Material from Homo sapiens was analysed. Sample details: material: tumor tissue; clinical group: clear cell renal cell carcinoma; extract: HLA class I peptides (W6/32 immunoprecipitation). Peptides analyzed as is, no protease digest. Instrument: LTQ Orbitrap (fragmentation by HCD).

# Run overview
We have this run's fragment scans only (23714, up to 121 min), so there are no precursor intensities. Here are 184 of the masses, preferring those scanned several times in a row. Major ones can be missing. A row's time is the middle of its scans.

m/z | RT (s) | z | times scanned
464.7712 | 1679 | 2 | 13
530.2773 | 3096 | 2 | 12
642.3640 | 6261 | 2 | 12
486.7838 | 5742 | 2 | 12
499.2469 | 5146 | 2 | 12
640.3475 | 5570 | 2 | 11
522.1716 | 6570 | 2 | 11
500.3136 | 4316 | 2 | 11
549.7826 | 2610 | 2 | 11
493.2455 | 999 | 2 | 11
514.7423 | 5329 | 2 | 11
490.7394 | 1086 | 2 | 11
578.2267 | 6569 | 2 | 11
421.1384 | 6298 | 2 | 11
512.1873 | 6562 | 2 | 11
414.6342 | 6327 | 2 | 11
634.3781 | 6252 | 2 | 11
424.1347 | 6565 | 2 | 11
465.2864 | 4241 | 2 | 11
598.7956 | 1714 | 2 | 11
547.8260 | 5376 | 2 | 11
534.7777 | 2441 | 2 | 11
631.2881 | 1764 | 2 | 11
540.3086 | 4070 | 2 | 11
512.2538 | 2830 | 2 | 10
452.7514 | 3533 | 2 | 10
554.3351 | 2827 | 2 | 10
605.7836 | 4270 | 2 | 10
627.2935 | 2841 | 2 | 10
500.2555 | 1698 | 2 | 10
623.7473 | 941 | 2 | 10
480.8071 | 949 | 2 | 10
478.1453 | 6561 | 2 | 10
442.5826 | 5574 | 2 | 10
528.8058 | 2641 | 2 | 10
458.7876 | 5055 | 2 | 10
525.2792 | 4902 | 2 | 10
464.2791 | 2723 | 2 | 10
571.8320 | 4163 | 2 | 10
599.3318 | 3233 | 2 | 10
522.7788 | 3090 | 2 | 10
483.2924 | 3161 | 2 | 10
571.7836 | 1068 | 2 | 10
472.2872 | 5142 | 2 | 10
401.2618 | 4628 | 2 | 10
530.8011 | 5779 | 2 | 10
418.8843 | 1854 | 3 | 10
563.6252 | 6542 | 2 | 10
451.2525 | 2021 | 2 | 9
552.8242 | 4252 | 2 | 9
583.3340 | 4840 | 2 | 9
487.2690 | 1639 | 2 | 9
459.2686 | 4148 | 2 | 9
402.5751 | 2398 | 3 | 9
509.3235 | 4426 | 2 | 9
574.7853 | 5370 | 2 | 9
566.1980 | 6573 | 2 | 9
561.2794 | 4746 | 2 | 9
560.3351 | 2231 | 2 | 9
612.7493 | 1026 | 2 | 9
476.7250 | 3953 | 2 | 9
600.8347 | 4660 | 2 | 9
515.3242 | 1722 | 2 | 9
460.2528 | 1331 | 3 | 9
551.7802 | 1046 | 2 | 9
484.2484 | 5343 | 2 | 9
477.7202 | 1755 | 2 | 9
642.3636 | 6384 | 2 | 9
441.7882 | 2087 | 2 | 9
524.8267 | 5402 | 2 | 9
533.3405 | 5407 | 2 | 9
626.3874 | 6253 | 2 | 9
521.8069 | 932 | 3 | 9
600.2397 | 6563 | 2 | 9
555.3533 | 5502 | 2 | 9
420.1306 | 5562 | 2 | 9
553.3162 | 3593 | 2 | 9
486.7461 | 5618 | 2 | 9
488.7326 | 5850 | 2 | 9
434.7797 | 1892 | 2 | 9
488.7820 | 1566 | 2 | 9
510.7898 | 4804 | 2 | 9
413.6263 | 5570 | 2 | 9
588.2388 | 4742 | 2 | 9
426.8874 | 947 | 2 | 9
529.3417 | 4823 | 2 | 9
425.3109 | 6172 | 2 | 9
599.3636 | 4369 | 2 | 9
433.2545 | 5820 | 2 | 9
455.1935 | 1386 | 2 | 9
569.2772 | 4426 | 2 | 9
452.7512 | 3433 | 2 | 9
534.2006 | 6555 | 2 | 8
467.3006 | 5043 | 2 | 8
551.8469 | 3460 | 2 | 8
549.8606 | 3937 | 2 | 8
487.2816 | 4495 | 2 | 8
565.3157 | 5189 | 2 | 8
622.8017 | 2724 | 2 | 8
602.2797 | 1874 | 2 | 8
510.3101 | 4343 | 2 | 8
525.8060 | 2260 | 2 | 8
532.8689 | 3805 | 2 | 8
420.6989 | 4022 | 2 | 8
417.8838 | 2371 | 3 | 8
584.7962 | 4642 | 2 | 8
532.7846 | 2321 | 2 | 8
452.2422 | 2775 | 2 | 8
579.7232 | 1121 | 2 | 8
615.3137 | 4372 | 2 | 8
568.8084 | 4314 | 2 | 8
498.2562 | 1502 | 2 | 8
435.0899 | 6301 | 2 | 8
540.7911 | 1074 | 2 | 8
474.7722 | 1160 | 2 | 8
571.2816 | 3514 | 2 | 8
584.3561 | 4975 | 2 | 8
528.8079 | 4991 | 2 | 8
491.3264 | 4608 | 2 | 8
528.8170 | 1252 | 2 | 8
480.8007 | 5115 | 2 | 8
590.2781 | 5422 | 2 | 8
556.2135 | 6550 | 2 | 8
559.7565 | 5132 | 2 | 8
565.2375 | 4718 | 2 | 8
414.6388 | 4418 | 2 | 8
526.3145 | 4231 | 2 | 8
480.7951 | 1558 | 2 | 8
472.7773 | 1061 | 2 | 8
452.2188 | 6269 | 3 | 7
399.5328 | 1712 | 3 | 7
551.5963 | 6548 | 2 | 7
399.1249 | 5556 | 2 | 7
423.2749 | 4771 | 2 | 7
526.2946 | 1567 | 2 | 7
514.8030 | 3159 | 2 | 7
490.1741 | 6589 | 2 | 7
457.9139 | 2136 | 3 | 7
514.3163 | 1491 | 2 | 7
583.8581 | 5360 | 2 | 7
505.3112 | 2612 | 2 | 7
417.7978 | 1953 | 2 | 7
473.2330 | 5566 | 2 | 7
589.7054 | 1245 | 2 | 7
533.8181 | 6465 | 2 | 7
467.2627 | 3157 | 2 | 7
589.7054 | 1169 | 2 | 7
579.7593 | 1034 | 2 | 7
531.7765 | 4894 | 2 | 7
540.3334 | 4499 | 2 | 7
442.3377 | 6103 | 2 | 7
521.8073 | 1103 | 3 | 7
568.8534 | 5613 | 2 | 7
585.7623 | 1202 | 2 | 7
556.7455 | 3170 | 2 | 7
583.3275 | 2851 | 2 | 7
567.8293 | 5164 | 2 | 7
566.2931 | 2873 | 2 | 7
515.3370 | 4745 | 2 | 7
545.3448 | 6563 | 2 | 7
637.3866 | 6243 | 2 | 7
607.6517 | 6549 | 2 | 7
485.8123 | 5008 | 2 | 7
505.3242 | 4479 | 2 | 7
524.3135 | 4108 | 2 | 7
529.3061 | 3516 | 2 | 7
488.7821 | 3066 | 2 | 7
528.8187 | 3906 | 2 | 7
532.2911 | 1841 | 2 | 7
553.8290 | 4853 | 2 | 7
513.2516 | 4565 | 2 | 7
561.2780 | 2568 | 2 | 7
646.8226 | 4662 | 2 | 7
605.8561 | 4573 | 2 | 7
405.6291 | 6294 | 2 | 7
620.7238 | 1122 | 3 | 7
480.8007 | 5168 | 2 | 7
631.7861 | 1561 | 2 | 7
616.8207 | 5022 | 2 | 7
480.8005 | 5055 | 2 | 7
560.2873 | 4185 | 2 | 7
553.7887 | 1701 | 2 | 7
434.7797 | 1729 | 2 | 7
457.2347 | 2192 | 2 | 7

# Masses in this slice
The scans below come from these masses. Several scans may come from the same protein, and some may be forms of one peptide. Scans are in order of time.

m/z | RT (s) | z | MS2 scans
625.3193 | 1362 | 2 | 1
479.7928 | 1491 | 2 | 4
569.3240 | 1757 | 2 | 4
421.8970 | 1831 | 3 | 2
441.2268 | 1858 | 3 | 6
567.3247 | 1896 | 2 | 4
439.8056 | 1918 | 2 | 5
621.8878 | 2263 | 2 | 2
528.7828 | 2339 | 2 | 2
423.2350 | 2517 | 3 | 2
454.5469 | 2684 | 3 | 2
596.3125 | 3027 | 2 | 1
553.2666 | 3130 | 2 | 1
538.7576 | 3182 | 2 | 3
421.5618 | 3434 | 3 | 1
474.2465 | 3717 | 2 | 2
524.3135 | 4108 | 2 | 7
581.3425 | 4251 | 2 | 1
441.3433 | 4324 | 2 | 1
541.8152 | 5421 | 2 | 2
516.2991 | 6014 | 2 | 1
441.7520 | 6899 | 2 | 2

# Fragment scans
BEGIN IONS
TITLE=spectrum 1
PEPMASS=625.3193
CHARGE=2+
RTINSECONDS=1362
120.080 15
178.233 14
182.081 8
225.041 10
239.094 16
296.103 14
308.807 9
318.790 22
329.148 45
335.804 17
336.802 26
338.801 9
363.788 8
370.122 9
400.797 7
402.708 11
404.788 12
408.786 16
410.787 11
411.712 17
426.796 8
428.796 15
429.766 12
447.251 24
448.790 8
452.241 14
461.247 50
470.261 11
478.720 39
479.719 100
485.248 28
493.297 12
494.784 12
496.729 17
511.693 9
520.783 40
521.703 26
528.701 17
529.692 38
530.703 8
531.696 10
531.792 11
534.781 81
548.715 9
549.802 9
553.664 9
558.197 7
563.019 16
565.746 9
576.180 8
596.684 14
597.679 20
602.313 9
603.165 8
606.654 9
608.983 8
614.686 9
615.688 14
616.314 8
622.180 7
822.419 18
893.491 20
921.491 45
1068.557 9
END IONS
Fragment annotation:
mz,ion
182.081,y(1)
329.148,y(2)
493.297,b(4)
822.419,b(7)
411.712,b(7)^2+
921.491,b(8)
461.247,b(8)^2+
1068.557,b(9)
534.781,b(9)^2+
402.708,b(7)-H2O^2+
452.241,b(8)-H2O^2+
893.491,a(8)
616.314,precursor-H2O^2+
120.080,F immonium
Assignment: ARHKAEEVFY
Confidence: good, 90%
Protein: Serine/threonine-protein kinase Sgk1 (SGK1, O00141)

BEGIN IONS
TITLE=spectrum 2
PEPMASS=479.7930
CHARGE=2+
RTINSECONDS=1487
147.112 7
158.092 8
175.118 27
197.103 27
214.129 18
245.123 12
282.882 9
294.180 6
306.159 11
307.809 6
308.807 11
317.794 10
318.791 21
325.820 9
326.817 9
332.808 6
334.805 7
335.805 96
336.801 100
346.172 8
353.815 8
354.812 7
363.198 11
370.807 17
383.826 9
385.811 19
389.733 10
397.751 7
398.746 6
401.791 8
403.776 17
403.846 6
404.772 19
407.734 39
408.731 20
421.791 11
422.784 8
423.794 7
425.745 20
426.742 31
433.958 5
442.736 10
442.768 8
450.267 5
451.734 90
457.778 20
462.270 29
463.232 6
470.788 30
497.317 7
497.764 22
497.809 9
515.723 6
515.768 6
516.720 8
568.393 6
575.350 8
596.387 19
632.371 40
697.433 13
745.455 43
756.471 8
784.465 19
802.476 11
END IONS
Fragment annotation:
mz,ion
175.118,y(1)
363.198,y(3)
462.270,y(4)
575.350,y(5)
632.371,y(6)
745.455,y(7)
214.129,b(2)
497.317,b(5)
596.387,b(6)
697.433,b(7)
784.465,b(8)
158.092,y(1)-NH3
245.123,y(2)-NH3
346.172,y(3)-NH3
442.768,y(8)-NH3^2+
197.103,b(2)-NH3
568.393,a(6)
756.471,a(8)
470.788,precursor-H2O^2+
Assignment: GRLGLVTSR
Confidence: firm, 99%
Protein: Protein MON2 homolog (MON2, Q7Z3U7)

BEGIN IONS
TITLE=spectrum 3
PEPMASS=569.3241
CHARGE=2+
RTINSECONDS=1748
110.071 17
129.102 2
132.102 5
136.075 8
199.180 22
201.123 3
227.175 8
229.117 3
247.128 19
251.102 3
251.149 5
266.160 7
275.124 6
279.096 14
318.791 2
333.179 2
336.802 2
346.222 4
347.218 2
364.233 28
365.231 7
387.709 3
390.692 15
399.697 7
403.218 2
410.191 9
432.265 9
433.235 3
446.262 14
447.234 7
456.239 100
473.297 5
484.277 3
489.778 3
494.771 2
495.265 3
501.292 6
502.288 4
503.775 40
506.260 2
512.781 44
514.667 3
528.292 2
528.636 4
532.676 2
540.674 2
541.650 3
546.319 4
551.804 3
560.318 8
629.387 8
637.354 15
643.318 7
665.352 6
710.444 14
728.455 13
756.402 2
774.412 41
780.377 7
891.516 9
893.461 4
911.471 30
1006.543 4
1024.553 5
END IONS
Fragment annotation:
mz,ion
132.102,y(1)
247.128,y(2)
410.191,y(3)
637.354,y(5)
774.412,y(6)
387.709,y(6)^2+
911.471,y(7)
456.239,y(7)^2+
1024.553,y(8)
512.781,y(8)^2+
227.175,b(2)
364.233,b(3)
501.292,b(4)
251.149,b(4)^2+
629.387,b(5)
728.455,b(6)
891.516,b(7)
446.262,b(7)^2+
1006.543,b(8)
503.775,b(8)^2+
229.117,y(2)-H2O
756.402,y(6)-H2O
893.461,y(7)-H2O
447.234,y(7)-H2O^2+
346.222,b(3)-H2O
710.444,b(6)-H2O
494.771,b(8)-H2O^2+
495.265,b(8)-NH3^2+
199.180,a(2)
473.297,a(4)
560.318,precursor-H2O^2+
251.102,int. YD-CO
266.160,int. HK
275.124,int. HH
279.096,int. YD
365.231,int. HKV
403.218,int. HHK
502.288,int. HHKV
506.260,int. KVYD
528.292,int. HKVY
110.071,H immonium
136.075,Y immonium
Assignment: ILHHKVYDL
Confidence: firm, 99%
Protein: Cytochrome b5 (CYB5A, P00167)

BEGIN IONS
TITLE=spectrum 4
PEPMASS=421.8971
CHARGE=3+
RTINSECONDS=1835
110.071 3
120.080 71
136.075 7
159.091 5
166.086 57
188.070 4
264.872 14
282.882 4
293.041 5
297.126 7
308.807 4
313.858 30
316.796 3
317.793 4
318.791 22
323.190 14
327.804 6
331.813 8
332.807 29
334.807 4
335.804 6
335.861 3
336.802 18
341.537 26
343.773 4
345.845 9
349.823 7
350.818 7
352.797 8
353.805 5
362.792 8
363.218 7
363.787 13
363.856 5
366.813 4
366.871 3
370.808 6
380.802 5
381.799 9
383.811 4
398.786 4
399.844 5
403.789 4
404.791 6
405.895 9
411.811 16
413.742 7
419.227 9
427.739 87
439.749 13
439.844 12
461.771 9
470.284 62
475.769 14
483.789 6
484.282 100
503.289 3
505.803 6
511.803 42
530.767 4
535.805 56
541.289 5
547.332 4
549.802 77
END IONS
Fragment annotation:
mz,ion
166.086,y(1)
297.126,y(2)
363.218,b(5)^2+
427.739,b(6)^2+
484.282,b(7)^2+
549.802,b(8)^2+
419.227,b(6)-NH3^2+
475.769,b(7)-NH3^2+
541.289,b(8)-NH3^2+
110.071,H immonium
120.080,F immonium
Assignment: KRFRHELMF
Confidence: firm, 98%
Protein: Ubiquitin carboxyl-terminal hydrolase 33 (USP33, Q8TEY7)

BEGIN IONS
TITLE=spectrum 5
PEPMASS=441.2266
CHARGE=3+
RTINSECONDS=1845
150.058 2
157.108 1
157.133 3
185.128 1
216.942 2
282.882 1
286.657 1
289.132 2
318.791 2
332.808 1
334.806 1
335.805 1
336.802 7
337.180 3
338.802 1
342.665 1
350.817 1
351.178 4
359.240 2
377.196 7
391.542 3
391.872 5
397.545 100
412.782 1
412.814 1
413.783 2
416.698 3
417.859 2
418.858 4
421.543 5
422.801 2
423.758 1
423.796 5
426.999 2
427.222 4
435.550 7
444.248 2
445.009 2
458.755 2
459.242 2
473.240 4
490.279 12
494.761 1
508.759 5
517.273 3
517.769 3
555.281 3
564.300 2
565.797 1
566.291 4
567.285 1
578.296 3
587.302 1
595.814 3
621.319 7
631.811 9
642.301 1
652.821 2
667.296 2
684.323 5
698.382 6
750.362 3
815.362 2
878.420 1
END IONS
Fragment annotation:
mz,ion
150.058,y(1)
377.196,y(3)
490.279,y(4)
621.319,y(5)
750.362,y(6)
878.420,y(7)
157.108,b(2)^2+
444.248,b(3)
286.657,b(4)^2+
351.178,b(5)^2+
416.698,b(6)^2+
473.240,b(7)^2+
508.759,b(8)^2+
289.132,y(2)-NH3
427.222,b(3)-NH3
555.281,b(4)-NH3
684.323,b(5)-NH3
342.665,b(5)-NH3^2+
815.362,b(6)-NH3
578.296,b(9)-NH3^2+
435.550,precursor-NH3^3+
Assignment: RRMQEMIARM
Confidence: firm, 99%
Protein: Septin-2 (SEPTIN2, Q15019)

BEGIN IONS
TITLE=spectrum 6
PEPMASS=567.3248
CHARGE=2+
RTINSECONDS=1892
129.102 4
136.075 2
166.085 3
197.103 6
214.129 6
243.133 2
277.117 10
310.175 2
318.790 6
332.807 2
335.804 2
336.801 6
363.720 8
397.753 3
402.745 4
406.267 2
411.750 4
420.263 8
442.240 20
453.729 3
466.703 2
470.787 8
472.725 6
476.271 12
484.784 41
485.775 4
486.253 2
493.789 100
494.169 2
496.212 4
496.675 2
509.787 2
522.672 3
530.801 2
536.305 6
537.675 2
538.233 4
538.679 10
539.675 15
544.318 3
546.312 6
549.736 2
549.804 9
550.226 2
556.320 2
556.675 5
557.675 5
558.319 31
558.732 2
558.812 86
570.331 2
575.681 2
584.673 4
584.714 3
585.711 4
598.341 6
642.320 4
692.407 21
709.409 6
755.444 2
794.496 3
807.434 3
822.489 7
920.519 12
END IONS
Fragment annotation:
mz,ion
166.085,y(1)
536.305,y(4)
692.407,y(5)
807.434,y(6)
920.519,y(7)
214.129,b(2)
442.240,b(4)
598.341,b(5)
363.720,b(6)^2+
420.263,b(7)^2+
484.784,b(8)^2+
277.117,y(2)-H2O
197.103,b(2)-NH3
709.409,b(6)-NH3
822.489,b(7)-NH3
411.750,b(7)-NH3^2+
476.271,b(8)-NH3^2+
558.319,precursor-H2O^2+
558.812,precursor-NH3^2+
243.133,int. IE
Assignment: GRLDRKIEF
Confidence: fair, 80%
Next best: GRIDRKIEF, speculative, 20%
Leucine and isoleucine cannot be told apart here.
Protein: 26S proteasome regulatory subunit 6A (PSMC3, P17980) (or a close relative)

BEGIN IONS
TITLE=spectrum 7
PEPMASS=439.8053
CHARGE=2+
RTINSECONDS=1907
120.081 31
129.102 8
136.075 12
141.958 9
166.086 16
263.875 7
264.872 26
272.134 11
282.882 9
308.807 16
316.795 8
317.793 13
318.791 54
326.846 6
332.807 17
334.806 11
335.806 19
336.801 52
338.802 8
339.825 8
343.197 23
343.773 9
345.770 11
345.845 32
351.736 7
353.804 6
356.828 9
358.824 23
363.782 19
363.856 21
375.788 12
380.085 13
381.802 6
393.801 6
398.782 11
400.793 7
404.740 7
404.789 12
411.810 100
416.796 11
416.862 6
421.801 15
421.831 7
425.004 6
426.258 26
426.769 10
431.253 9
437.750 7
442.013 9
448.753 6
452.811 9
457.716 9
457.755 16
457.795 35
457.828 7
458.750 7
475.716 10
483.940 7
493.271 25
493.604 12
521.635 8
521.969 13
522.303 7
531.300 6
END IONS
Fragment annotation: none
Assignment: not identified

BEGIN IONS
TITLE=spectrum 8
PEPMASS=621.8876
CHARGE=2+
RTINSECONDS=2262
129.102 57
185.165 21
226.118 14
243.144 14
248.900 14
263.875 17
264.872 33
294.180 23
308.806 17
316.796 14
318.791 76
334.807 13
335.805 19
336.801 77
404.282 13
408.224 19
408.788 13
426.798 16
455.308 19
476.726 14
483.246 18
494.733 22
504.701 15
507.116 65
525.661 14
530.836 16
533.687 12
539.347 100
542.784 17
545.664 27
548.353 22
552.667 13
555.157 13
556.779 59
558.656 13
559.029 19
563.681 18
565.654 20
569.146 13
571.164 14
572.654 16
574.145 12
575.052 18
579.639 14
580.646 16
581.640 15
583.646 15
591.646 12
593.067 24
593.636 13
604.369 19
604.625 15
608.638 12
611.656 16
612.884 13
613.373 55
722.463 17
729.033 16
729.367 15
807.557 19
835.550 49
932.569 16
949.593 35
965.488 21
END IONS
Fragment annotation:
mz,ion
294.180,y(2)
408.224,y(3)
455.308,b(4)
722.463,b(7)
835.550,b(8)
949.593,b(9)
539.347,b(10)^2+
932.569,b(9)-NH3
530.836,b(10)-NH3^2+
807.557,a(8)
612.884,precursor-H2O^2+
613.373,precursor-NH3^2+
Assignment: GRLKGPLLNKF
Confidence: firm, 99%
Protein: Complement C3 (C3, P01024)

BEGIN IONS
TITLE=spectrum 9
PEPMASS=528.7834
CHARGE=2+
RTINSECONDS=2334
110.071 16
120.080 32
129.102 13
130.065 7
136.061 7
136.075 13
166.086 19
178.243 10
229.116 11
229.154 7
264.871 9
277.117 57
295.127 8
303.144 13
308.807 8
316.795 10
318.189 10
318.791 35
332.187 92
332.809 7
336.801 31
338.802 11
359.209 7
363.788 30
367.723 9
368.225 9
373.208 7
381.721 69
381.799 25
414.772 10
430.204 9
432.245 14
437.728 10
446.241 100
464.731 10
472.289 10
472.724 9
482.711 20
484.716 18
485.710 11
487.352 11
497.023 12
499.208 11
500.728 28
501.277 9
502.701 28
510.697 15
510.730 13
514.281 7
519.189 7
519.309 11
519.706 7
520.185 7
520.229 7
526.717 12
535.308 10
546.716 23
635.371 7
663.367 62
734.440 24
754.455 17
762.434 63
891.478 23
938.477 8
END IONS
Fragment annotation:
mz,ion
166.086,y(1)
295.127,y(2)
535.308,b(5)
663.367,b(6)
332.187,b(6)^2+
762.434,b(7)
381.721,b(7)^2+
891.478,b(8)
446.241,b(8)^2+
277.117,y(2)-H2O
373.208,b(7)-NH3^2+
437.728,b(8)-NH3^2+
635.371,a(6)
734.440,a(7)
229.116,int. VE
110.071,H immonium
120.080,F immonium
Assignment: HRAGLQVEF
Confidence: firm, 98%
Protein: Oxysterols receptor LXR-beta (NR1H2, P55055)

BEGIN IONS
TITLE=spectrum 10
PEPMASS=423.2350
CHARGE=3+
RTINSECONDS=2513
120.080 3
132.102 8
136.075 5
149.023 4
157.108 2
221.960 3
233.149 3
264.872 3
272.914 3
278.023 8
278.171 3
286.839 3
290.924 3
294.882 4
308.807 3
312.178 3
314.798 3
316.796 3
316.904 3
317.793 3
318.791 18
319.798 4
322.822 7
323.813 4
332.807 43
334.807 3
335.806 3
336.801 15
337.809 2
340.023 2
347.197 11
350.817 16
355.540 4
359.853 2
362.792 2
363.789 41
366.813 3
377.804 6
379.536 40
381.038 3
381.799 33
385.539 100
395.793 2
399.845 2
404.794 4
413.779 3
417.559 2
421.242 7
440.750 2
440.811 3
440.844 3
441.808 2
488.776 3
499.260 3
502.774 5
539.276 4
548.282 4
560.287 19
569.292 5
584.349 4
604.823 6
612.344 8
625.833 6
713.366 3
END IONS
Fragment annotation:
mz,ion
132.102,y(1)
713.366,y(5)
157.108,b(2)^2+
278.171,b(4)^2+
548.282,y(4)-H2O
421.242,b(6)-NH3^2+
502.774,b(7)-NH3^2+
560.287,b(8)-NH3^2+
417.559,precursor-NH3^3+
120.080,F immonium
136.075,Y immonium
Assignment: RRLEFRYDL
Confidence: good, 85%
Protein: Agrin (AGRN, O00468)

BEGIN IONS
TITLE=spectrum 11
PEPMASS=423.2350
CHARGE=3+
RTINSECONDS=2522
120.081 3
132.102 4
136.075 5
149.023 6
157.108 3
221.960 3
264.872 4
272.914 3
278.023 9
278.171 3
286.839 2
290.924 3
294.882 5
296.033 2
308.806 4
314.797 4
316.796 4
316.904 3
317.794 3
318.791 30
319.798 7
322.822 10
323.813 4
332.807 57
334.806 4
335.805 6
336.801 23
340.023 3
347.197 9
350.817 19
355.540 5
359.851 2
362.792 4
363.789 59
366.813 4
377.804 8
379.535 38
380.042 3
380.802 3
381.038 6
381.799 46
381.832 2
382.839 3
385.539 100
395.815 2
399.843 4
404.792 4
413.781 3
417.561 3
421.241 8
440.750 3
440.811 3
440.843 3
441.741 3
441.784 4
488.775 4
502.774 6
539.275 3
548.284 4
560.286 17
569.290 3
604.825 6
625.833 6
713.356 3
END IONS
Same precursor as scan 10 and at about the same time. The peaks in common include that scan's b(2)^2+, b(4)^2+, y(1) and y(5).
Fragment annotation:
mz,ion
132.102,y(1)
713.356,y(5)
157.108,b(2)^2+
278.171,b(4)^2+
548.284,y(4)-H2O
421.241,b(6)-NH3^2+
502.774,b(7)-NH3^2+
560.286,b(8)-NH3^2+
417.561,precursor-NH3^3+
120.081,F immonium
136.075,Y immonium
Assignment: RRLEFRYDL
Confidence: fair, 80%
Protein: Agrin (AGRN, O00468), if the peptide is right

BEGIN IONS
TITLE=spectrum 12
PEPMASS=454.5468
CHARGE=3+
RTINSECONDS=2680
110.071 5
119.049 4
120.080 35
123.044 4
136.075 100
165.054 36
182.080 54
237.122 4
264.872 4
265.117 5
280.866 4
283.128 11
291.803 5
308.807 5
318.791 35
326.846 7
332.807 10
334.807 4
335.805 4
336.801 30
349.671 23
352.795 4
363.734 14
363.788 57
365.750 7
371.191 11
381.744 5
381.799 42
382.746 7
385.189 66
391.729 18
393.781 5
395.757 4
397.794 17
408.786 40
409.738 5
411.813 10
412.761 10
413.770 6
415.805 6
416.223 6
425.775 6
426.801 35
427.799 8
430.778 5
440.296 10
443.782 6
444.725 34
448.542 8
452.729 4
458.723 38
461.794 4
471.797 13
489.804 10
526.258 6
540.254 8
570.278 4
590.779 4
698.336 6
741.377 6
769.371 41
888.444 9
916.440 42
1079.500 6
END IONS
Fragment annotation:
mz,ion
182.080,y(1)
283.128,y(2)
570.278,b(4)
698.336,b(5)
349.671,b(5)^2+
769.371,b(6)
385.189,b(6)^2+
916.440,b(7)
458.723,b(7)^2+
1079.500,b(8)
540.254,b(8)^2+
590.779,b(9)^2+
265.117,y(2)-H2O
741.377,a(6)
888.444,a(7)
448.542,precursor-H2O^3+
110.071,H immonium
120.080,F immonium
136.075,Y immonium
Assignment: HRFEQAFYTY
Confidence: firm, 99%
Protein: BOS complex subunit NOMO1 (NOMO1, Q15155) (or a close relative)

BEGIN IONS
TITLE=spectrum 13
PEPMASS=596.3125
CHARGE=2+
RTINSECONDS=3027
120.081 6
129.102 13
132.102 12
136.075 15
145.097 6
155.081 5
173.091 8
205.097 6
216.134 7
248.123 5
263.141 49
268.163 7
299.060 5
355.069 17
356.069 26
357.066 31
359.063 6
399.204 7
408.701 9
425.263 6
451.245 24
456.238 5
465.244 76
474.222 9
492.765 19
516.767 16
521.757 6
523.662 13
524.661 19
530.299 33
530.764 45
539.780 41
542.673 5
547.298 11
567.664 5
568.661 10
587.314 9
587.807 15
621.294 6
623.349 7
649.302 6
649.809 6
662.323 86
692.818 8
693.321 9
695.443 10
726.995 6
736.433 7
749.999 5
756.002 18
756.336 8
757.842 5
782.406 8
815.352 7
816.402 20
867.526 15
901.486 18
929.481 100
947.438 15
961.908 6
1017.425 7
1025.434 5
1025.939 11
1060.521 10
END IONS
Fragment annotation:
mz,ion
132.102,y(1)
263.141,y(2)
530.299,y(5)
547.298,b(4)
662.323,b(5)
816.402,b(7)
408.701,b(7)^2+
929.481,b(8)
465.244,b(8)^2+
1060.521,b(9)
530.764,b(9)^2+
456.238,b(8)-H2O^2+
521.757,b(9)-H2O^2+
901.486,a(8)
155.081,int. PG
268.163,int. PGL
399.204,int. PGLM
120.081,F immonium
Assignment: KRFDDPGLML
Confidence: firm, 99%
Protein: X-ray repair cross-complementing protein 6 (XRCC6, P12956)

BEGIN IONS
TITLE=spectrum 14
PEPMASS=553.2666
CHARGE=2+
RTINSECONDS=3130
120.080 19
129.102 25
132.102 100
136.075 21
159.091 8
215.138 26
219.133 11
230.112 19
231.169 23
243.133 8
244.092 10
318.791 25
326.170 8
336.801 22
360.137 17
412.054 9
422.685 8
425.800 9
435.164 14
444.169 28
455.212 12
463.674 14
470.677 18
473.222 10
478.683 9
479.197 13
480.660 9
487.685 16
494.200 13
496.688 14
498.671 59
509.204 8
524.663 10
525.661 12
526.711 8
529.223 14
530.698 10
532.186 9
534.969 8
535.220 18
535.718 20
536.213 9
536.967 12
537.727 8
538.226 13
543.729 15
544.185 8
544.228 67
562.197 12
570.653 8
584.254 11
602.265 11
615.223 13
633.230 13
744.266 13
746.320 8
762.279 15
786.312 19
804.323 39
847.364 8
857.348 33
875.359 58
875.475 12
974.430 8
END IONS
Fragment annotation:
mz,ion
132.102,y(1)
231.169,y(2)
243.133,b(2)
473.222,b(4)
602.265,b(5)
804.323,b(7)
875.359,b(8)
974.430,b(9)
326.170,b(3)-H2O
455.212,b(4)-H2O
584.254,b(5)-H2O
786.312,b(7)-H2O
857.348,b(8)-H2O
215.138,a(2)
847.364,a(8)
360.137,int. TEE
Assignment: EITEESDAVL
Confidence: good, 95%
Protein: Caveolae-associated protein 1 (CAVIN1, Q6NZI2)

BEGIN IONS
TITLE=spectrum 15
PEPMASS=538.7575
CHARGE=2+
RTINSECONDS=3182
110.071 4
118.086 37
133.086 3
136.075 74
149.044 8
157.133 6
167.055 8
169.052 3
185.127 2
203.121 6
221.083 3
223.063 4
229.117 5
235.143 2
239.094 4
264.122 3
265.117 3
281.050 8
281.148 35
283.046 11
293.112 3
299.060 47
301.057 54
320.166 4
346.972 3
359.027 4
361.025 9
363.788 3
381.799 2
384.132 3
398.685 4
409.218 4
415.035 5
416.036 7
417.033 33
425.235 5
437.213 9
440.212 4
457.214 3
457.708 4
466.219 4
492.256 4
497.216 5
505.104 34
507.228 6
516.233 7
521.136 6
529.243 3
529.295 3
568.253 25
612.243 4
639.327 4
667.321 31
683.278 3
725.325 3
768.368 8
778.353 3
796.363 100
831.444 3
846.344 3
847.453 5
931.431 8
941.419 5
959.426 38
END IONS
Fragment annotation:
mz,ion
118.086,y(1)
281.148,y(2)
185.127,b(2)
437.213,b(4)
568.253,b(5)
667.321,b(6)
796.363,b(7)
398.685,b(7)^2+
959.426,b(8)
778.353,b(7)-H2O
941.419,b(8)-H2O
157.133,a(2)
409.218,a(4)
639.327,a(6)
768.368,a(7)
931.431,a(8)
229.117,int. LD
265.117,int. EY-CO
293.112,int. EY
384.132,int. DHM
497.216,int. LDHM
110.071,H immonium
136.075,Y immonium
Assignment: ALDHMVEYV
Confidence: firm, 99%
Protein: Perilipin-3 (PLIN3, O60664)

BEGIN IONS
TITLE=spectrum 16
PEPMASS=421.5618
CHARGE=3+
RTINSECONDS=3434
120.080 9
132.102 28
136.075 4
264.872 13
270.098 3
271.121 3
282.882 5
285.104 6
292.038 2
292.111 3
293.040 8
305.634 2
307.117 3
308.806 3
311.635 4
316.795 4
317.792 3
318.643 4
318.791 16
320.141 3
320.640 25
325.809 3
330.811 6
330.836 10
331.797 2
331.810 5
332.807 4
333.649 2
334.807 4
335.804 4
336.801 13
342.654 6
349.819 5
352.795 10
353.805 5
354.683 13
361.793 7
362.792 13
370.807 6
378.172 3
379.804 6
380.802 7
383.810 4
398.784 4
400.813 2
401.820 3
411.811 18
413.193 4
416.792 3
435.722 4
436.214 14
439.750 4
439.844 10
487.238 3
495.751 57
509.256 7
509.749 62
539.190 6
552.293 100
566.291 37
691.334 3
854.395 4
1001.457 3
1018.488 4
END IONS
Fragment annotation:
mz,ion
132.102,y(1)
354.683,b(5)^2+
436.214,b(6)^2+
1018.488,b(7)
509.749,b(7)^2+
566.291,b(8)^2+
271.121,b(2)-NH3
691.334,b(5)-NH3
854.395,b(6)-NH3
1001.457,b(7)-NH3
120.080,F immonium
136.075,Y immonium
Assignment: MRTYRYFLL
Confidence: firm, 99%
Protein: Cadherin-6 (CDH6, P55285)

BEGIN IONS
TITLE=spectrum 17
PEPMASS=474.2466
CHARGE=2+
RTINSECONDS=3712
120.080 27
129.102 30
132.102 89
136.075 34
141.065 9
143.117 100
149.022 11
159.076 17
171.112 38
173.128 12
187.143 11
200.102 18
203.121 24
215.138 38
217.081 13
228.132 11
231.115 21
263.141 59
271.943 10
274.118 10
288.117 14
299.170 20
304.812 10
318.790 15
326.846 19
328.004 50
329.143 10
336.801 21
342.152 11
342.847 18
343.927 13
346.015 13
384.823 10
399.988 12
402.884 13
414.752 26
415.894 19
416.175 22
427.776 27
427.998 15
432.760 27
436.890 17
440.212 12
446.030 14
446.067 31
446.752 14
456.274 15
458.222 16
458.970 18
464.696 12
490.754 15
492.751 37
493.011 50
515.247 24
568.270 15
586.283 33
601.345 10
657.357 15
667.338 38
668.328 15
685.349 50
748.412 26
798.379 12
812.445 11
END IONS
Fragment annotation:
mz,ion
132.102,y(1)
263.141,y(2)
458.222,b(4)
586.283,b(5)
685.349,b(6)
440.212,b(4)-H2O
568.270,b(5)-H2O
667.338,b(6)-H2O
668.328,b(6)-NH3
798.379,b(7)-H2O
657.357,a(6)
299.170,int. AQV
Assignment: EEKAQVML
Confidence: fair, 80%
Next best: GLSEAQVML, speculative, 10%
More than one sequence is compatible with the scan.

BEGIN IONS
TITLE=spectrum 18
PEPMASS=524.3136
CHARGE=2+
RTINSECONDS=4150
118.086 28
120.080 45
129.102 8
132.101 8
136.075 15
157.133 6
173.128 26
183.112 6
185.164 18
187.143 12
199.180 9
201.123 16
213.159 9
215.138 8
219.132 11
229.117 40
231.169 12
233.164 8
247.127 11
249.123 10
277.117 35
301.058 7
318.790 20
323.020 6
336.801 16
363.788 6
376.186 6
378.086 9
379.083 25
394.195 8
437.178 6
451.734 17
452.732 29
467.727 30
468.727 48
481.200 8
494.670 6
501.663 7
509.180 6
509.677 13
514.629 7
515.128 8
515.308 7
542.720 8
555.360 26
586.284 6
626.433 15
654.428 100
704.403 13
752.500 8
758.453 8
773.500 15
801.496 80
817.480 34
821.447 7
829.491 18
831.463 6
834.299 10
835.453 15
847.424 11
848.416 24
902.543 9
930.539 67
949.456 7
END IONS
Fragment annotation:
mz,ion
118.086,y(1)
247.127,y(2)
394.195,y(3)
555.360,b(5)
654.428,b(6)
801.496,b(7)
930.539,b(8)
229.117,y(2)-H2O
376.186,y(3)-H2O
626.433,a(6)
773.500,a(7)
902.543,a(8)
515.308,precursor-H2O^2+
120.080,F immonium
Assignment: ARTLLVFEV
Confidence: tentative, 60%
Next best: LLARTVFEV, speculative, 25%
More than one sequence is compatible with the scan.

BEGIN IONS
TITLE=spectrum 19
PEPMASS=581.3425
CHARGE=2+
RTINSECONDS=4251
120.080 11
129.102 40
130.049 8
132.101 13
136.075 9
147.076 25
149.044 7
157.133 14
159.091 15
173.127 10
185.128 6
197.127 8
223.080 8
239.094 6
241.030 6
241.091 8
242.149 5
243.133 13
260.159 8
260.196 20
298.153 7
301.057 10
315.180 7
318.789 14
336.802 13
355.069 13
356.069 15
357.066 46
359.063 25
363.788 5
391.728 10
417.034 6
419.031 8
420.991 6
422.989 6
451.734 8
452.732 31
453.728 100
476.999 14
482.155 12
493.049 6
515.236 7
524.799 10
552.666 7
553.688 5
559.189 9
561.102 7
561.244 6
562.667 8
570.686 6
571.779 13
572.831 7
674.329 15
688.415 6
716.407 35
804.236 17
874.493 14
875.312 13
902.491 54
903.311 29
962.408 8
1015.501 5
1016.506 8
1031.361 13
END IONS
Fragment annotation:
mz,ion
132.101,y(1)
260.196,y(2)
716.407,b(6)
902.491,b(7)
688.415,a(6)
874.493,a(7)
572.831,precursor-NH3^2+
120.080,F immonium
159.091,W immonium
Assignment: ARLDFLWKL
Confidence: good, 85%
Protein: Adenylate cyclase type 5 (ADCY5, O95622) (or a close relative)

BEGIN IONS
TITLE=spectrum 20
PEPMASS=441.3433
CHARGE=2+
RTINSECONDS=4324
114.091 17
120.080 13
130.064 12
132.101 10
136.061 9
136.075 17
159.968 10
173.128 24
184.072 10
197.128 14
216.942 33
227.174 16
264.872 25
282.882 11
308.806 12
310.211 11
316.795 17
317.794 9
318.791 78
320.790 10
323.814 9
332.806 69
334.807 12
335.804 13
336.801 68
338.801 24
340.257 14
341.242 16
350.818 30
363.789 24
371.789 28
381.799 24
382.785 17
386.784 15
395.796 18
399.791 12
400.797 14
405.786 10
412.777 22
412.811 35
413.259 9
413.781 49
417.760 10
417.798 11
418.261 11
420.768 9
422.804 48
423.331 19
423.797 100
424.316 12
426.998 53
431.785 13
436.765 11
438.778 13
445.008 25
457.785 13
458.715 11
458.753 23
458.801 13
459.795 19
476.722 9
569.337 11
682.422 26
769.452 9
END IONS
Fragment annotation: none
Assignment: unidentified

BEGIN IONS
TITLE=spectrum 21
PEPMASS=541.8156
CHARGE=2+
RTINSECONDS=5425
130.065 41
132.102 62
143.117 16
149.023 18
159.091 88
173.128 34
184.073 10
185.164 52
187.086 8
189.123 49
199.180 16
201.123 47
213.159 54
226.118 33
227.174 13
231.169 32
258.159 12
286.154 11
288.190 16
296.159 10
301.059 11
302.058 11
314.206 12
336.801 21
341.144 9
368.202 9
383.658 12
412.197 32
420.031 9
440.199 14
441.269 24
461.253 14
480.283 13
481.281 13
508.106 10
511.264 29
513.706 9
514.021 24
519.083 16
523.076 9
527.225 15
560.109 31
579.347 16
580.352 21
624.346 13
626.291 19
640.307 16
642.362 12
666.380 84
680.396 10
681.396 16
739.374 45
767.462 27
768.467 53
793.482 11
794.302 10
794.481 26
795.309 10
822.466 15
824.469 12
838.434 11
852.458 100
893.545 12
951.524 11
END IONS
Fragment annotation:
mz,ion
132.102,y(1)
231.169,y(2)
642.362,y(5)
213.159,b(2)
441.269,b(4)
666.380,b(6)
852.458,b(7)
951.524,b(8)
739.374,y(6)-H2O
185.164,a(2)
824.469,a(7)
341.144,int. DPQ
412.197,int. PQW
511.264,int. PQWV
527.225,int. DPQW
159.091,W immonium
Assignment: VLIDPQWVL
Confidence: firm, 99%
Protein: Granzyme K (GZMK, P49863)
Probable co-eluting peptide: SLLPPTALVGL [z=2] - y(2) 189.123, b(2) 201.123, y(3) 288.190, b(3) 314.206, b(7) 680.396, y(8) 767.462, b(8) 793.482

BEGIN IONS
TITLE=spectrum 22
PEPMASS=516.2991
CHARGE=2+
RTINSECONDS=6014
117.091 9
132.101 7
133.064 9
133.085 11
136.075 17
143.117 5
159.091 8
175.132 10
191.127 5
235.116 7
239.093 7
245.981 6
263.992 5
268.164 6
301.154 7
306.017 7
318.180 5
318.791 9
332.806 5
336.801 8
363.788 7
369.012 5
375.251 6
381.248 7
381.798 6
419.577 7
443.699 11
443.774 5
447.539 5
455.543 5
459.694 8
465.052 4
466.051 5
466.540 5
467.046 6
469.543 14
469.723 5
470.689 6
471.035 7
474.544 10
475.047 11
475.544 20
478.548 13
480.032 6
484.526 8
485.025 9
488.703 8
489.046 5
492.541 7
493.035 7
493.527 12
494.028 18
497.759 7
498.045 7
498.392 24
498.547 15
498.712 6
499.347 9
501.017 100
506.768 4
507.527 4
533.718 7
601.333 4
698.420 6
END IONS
Fragment annotation:
mz,ion
132.101,y(1)
318.180,y(2)
698.420,y(6)
601.333,b(6)
143.117,a(2)
136.075,Y immonium
159.091,W immonium
Assignment: GLYPGLIWL
Confidence: good, 90%
Protein: Interferon regulatory factor 6 (IRF6, O14896)

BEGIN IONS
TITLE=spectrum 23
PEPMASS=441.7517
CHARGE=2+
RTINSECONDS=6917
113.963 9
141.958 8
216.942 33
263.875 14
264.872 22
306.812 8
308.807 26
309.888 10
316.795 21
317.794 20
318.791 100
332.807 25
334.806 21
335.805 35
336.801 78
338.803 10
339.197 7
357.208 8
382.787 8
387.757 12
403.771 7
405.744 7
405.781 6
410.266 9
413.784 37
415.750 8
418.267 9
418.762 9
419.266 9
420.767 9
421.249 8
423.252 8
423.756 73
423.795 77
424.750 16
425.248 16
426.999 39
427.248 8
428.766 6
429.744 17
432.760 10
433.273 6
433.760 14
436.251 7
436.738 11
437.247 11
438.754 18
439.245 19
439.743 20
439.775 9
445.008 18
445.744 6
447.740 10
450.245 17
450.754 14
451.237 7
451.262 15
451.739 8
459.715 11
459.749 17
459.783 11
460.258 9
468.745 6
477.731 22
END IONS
Fragment annotation: none
Assignment: no reliable match

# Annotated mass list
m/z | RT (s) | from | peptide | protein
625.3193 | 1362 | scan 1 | ARHKAEEVFY | SGK1
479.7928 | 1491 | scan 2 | GRLGLVTSR | MON2
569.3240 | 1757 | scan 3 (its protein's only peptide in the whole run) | ILHHKVYDL | CYB5A (rests on one peptide)
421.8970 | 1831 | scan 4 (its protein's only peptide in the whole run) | KRFRHELMF | USP33 (rests on one peptide)
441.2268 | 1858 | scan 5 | RRMQEMIARM | SEPTIN2
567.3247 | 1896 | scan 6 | GRLDRKIEF (I or L uncertain) | PSMC3 (or a close relative)
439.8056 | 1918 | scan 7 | unknown | -
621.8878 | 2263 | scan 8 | GRLKGPLLNKF | C3
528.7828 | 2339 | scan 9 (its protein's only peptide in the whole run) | HRAGLQVEF | NR1H2 (rests on one peptide)
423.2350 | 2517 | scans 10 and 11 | RRLEFRYDL | AGRN
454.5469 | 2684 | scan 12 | HRFEQAFYTY | NOMO1 (or a close relative)
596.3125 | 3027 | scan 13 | KRFDDPGLML | XRCC6
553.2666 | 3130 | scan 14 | EITEESDAVL | CAVIN1
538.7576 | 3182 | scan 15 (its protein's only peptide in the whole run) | ALDHMVEYV | PLIN3 (rests on one peptide)
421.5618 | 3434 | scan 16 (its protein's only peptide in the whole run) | MRTYRYFLL | CDH6 (rests on one peptide)
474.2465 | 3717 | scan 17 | EEKAQVML (uncertain) | -
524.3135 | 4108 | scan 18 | ARTLLVFEV (uncertain) | -
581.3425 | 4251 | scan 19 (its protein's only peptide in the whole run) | ARLDFLWKL | ADCY5 (or a close relative) (rests on one peptide)
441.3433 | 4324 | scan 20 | unknown | -
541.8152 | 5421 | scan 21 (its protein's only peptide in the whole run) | VLIDPQWVL | GZMK (rests on one peptide)
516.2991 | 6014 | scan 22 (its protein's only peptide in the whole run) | GLYPGLIWL | IRF6 (rests on one peptide)
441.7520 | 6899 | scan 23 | unknown | -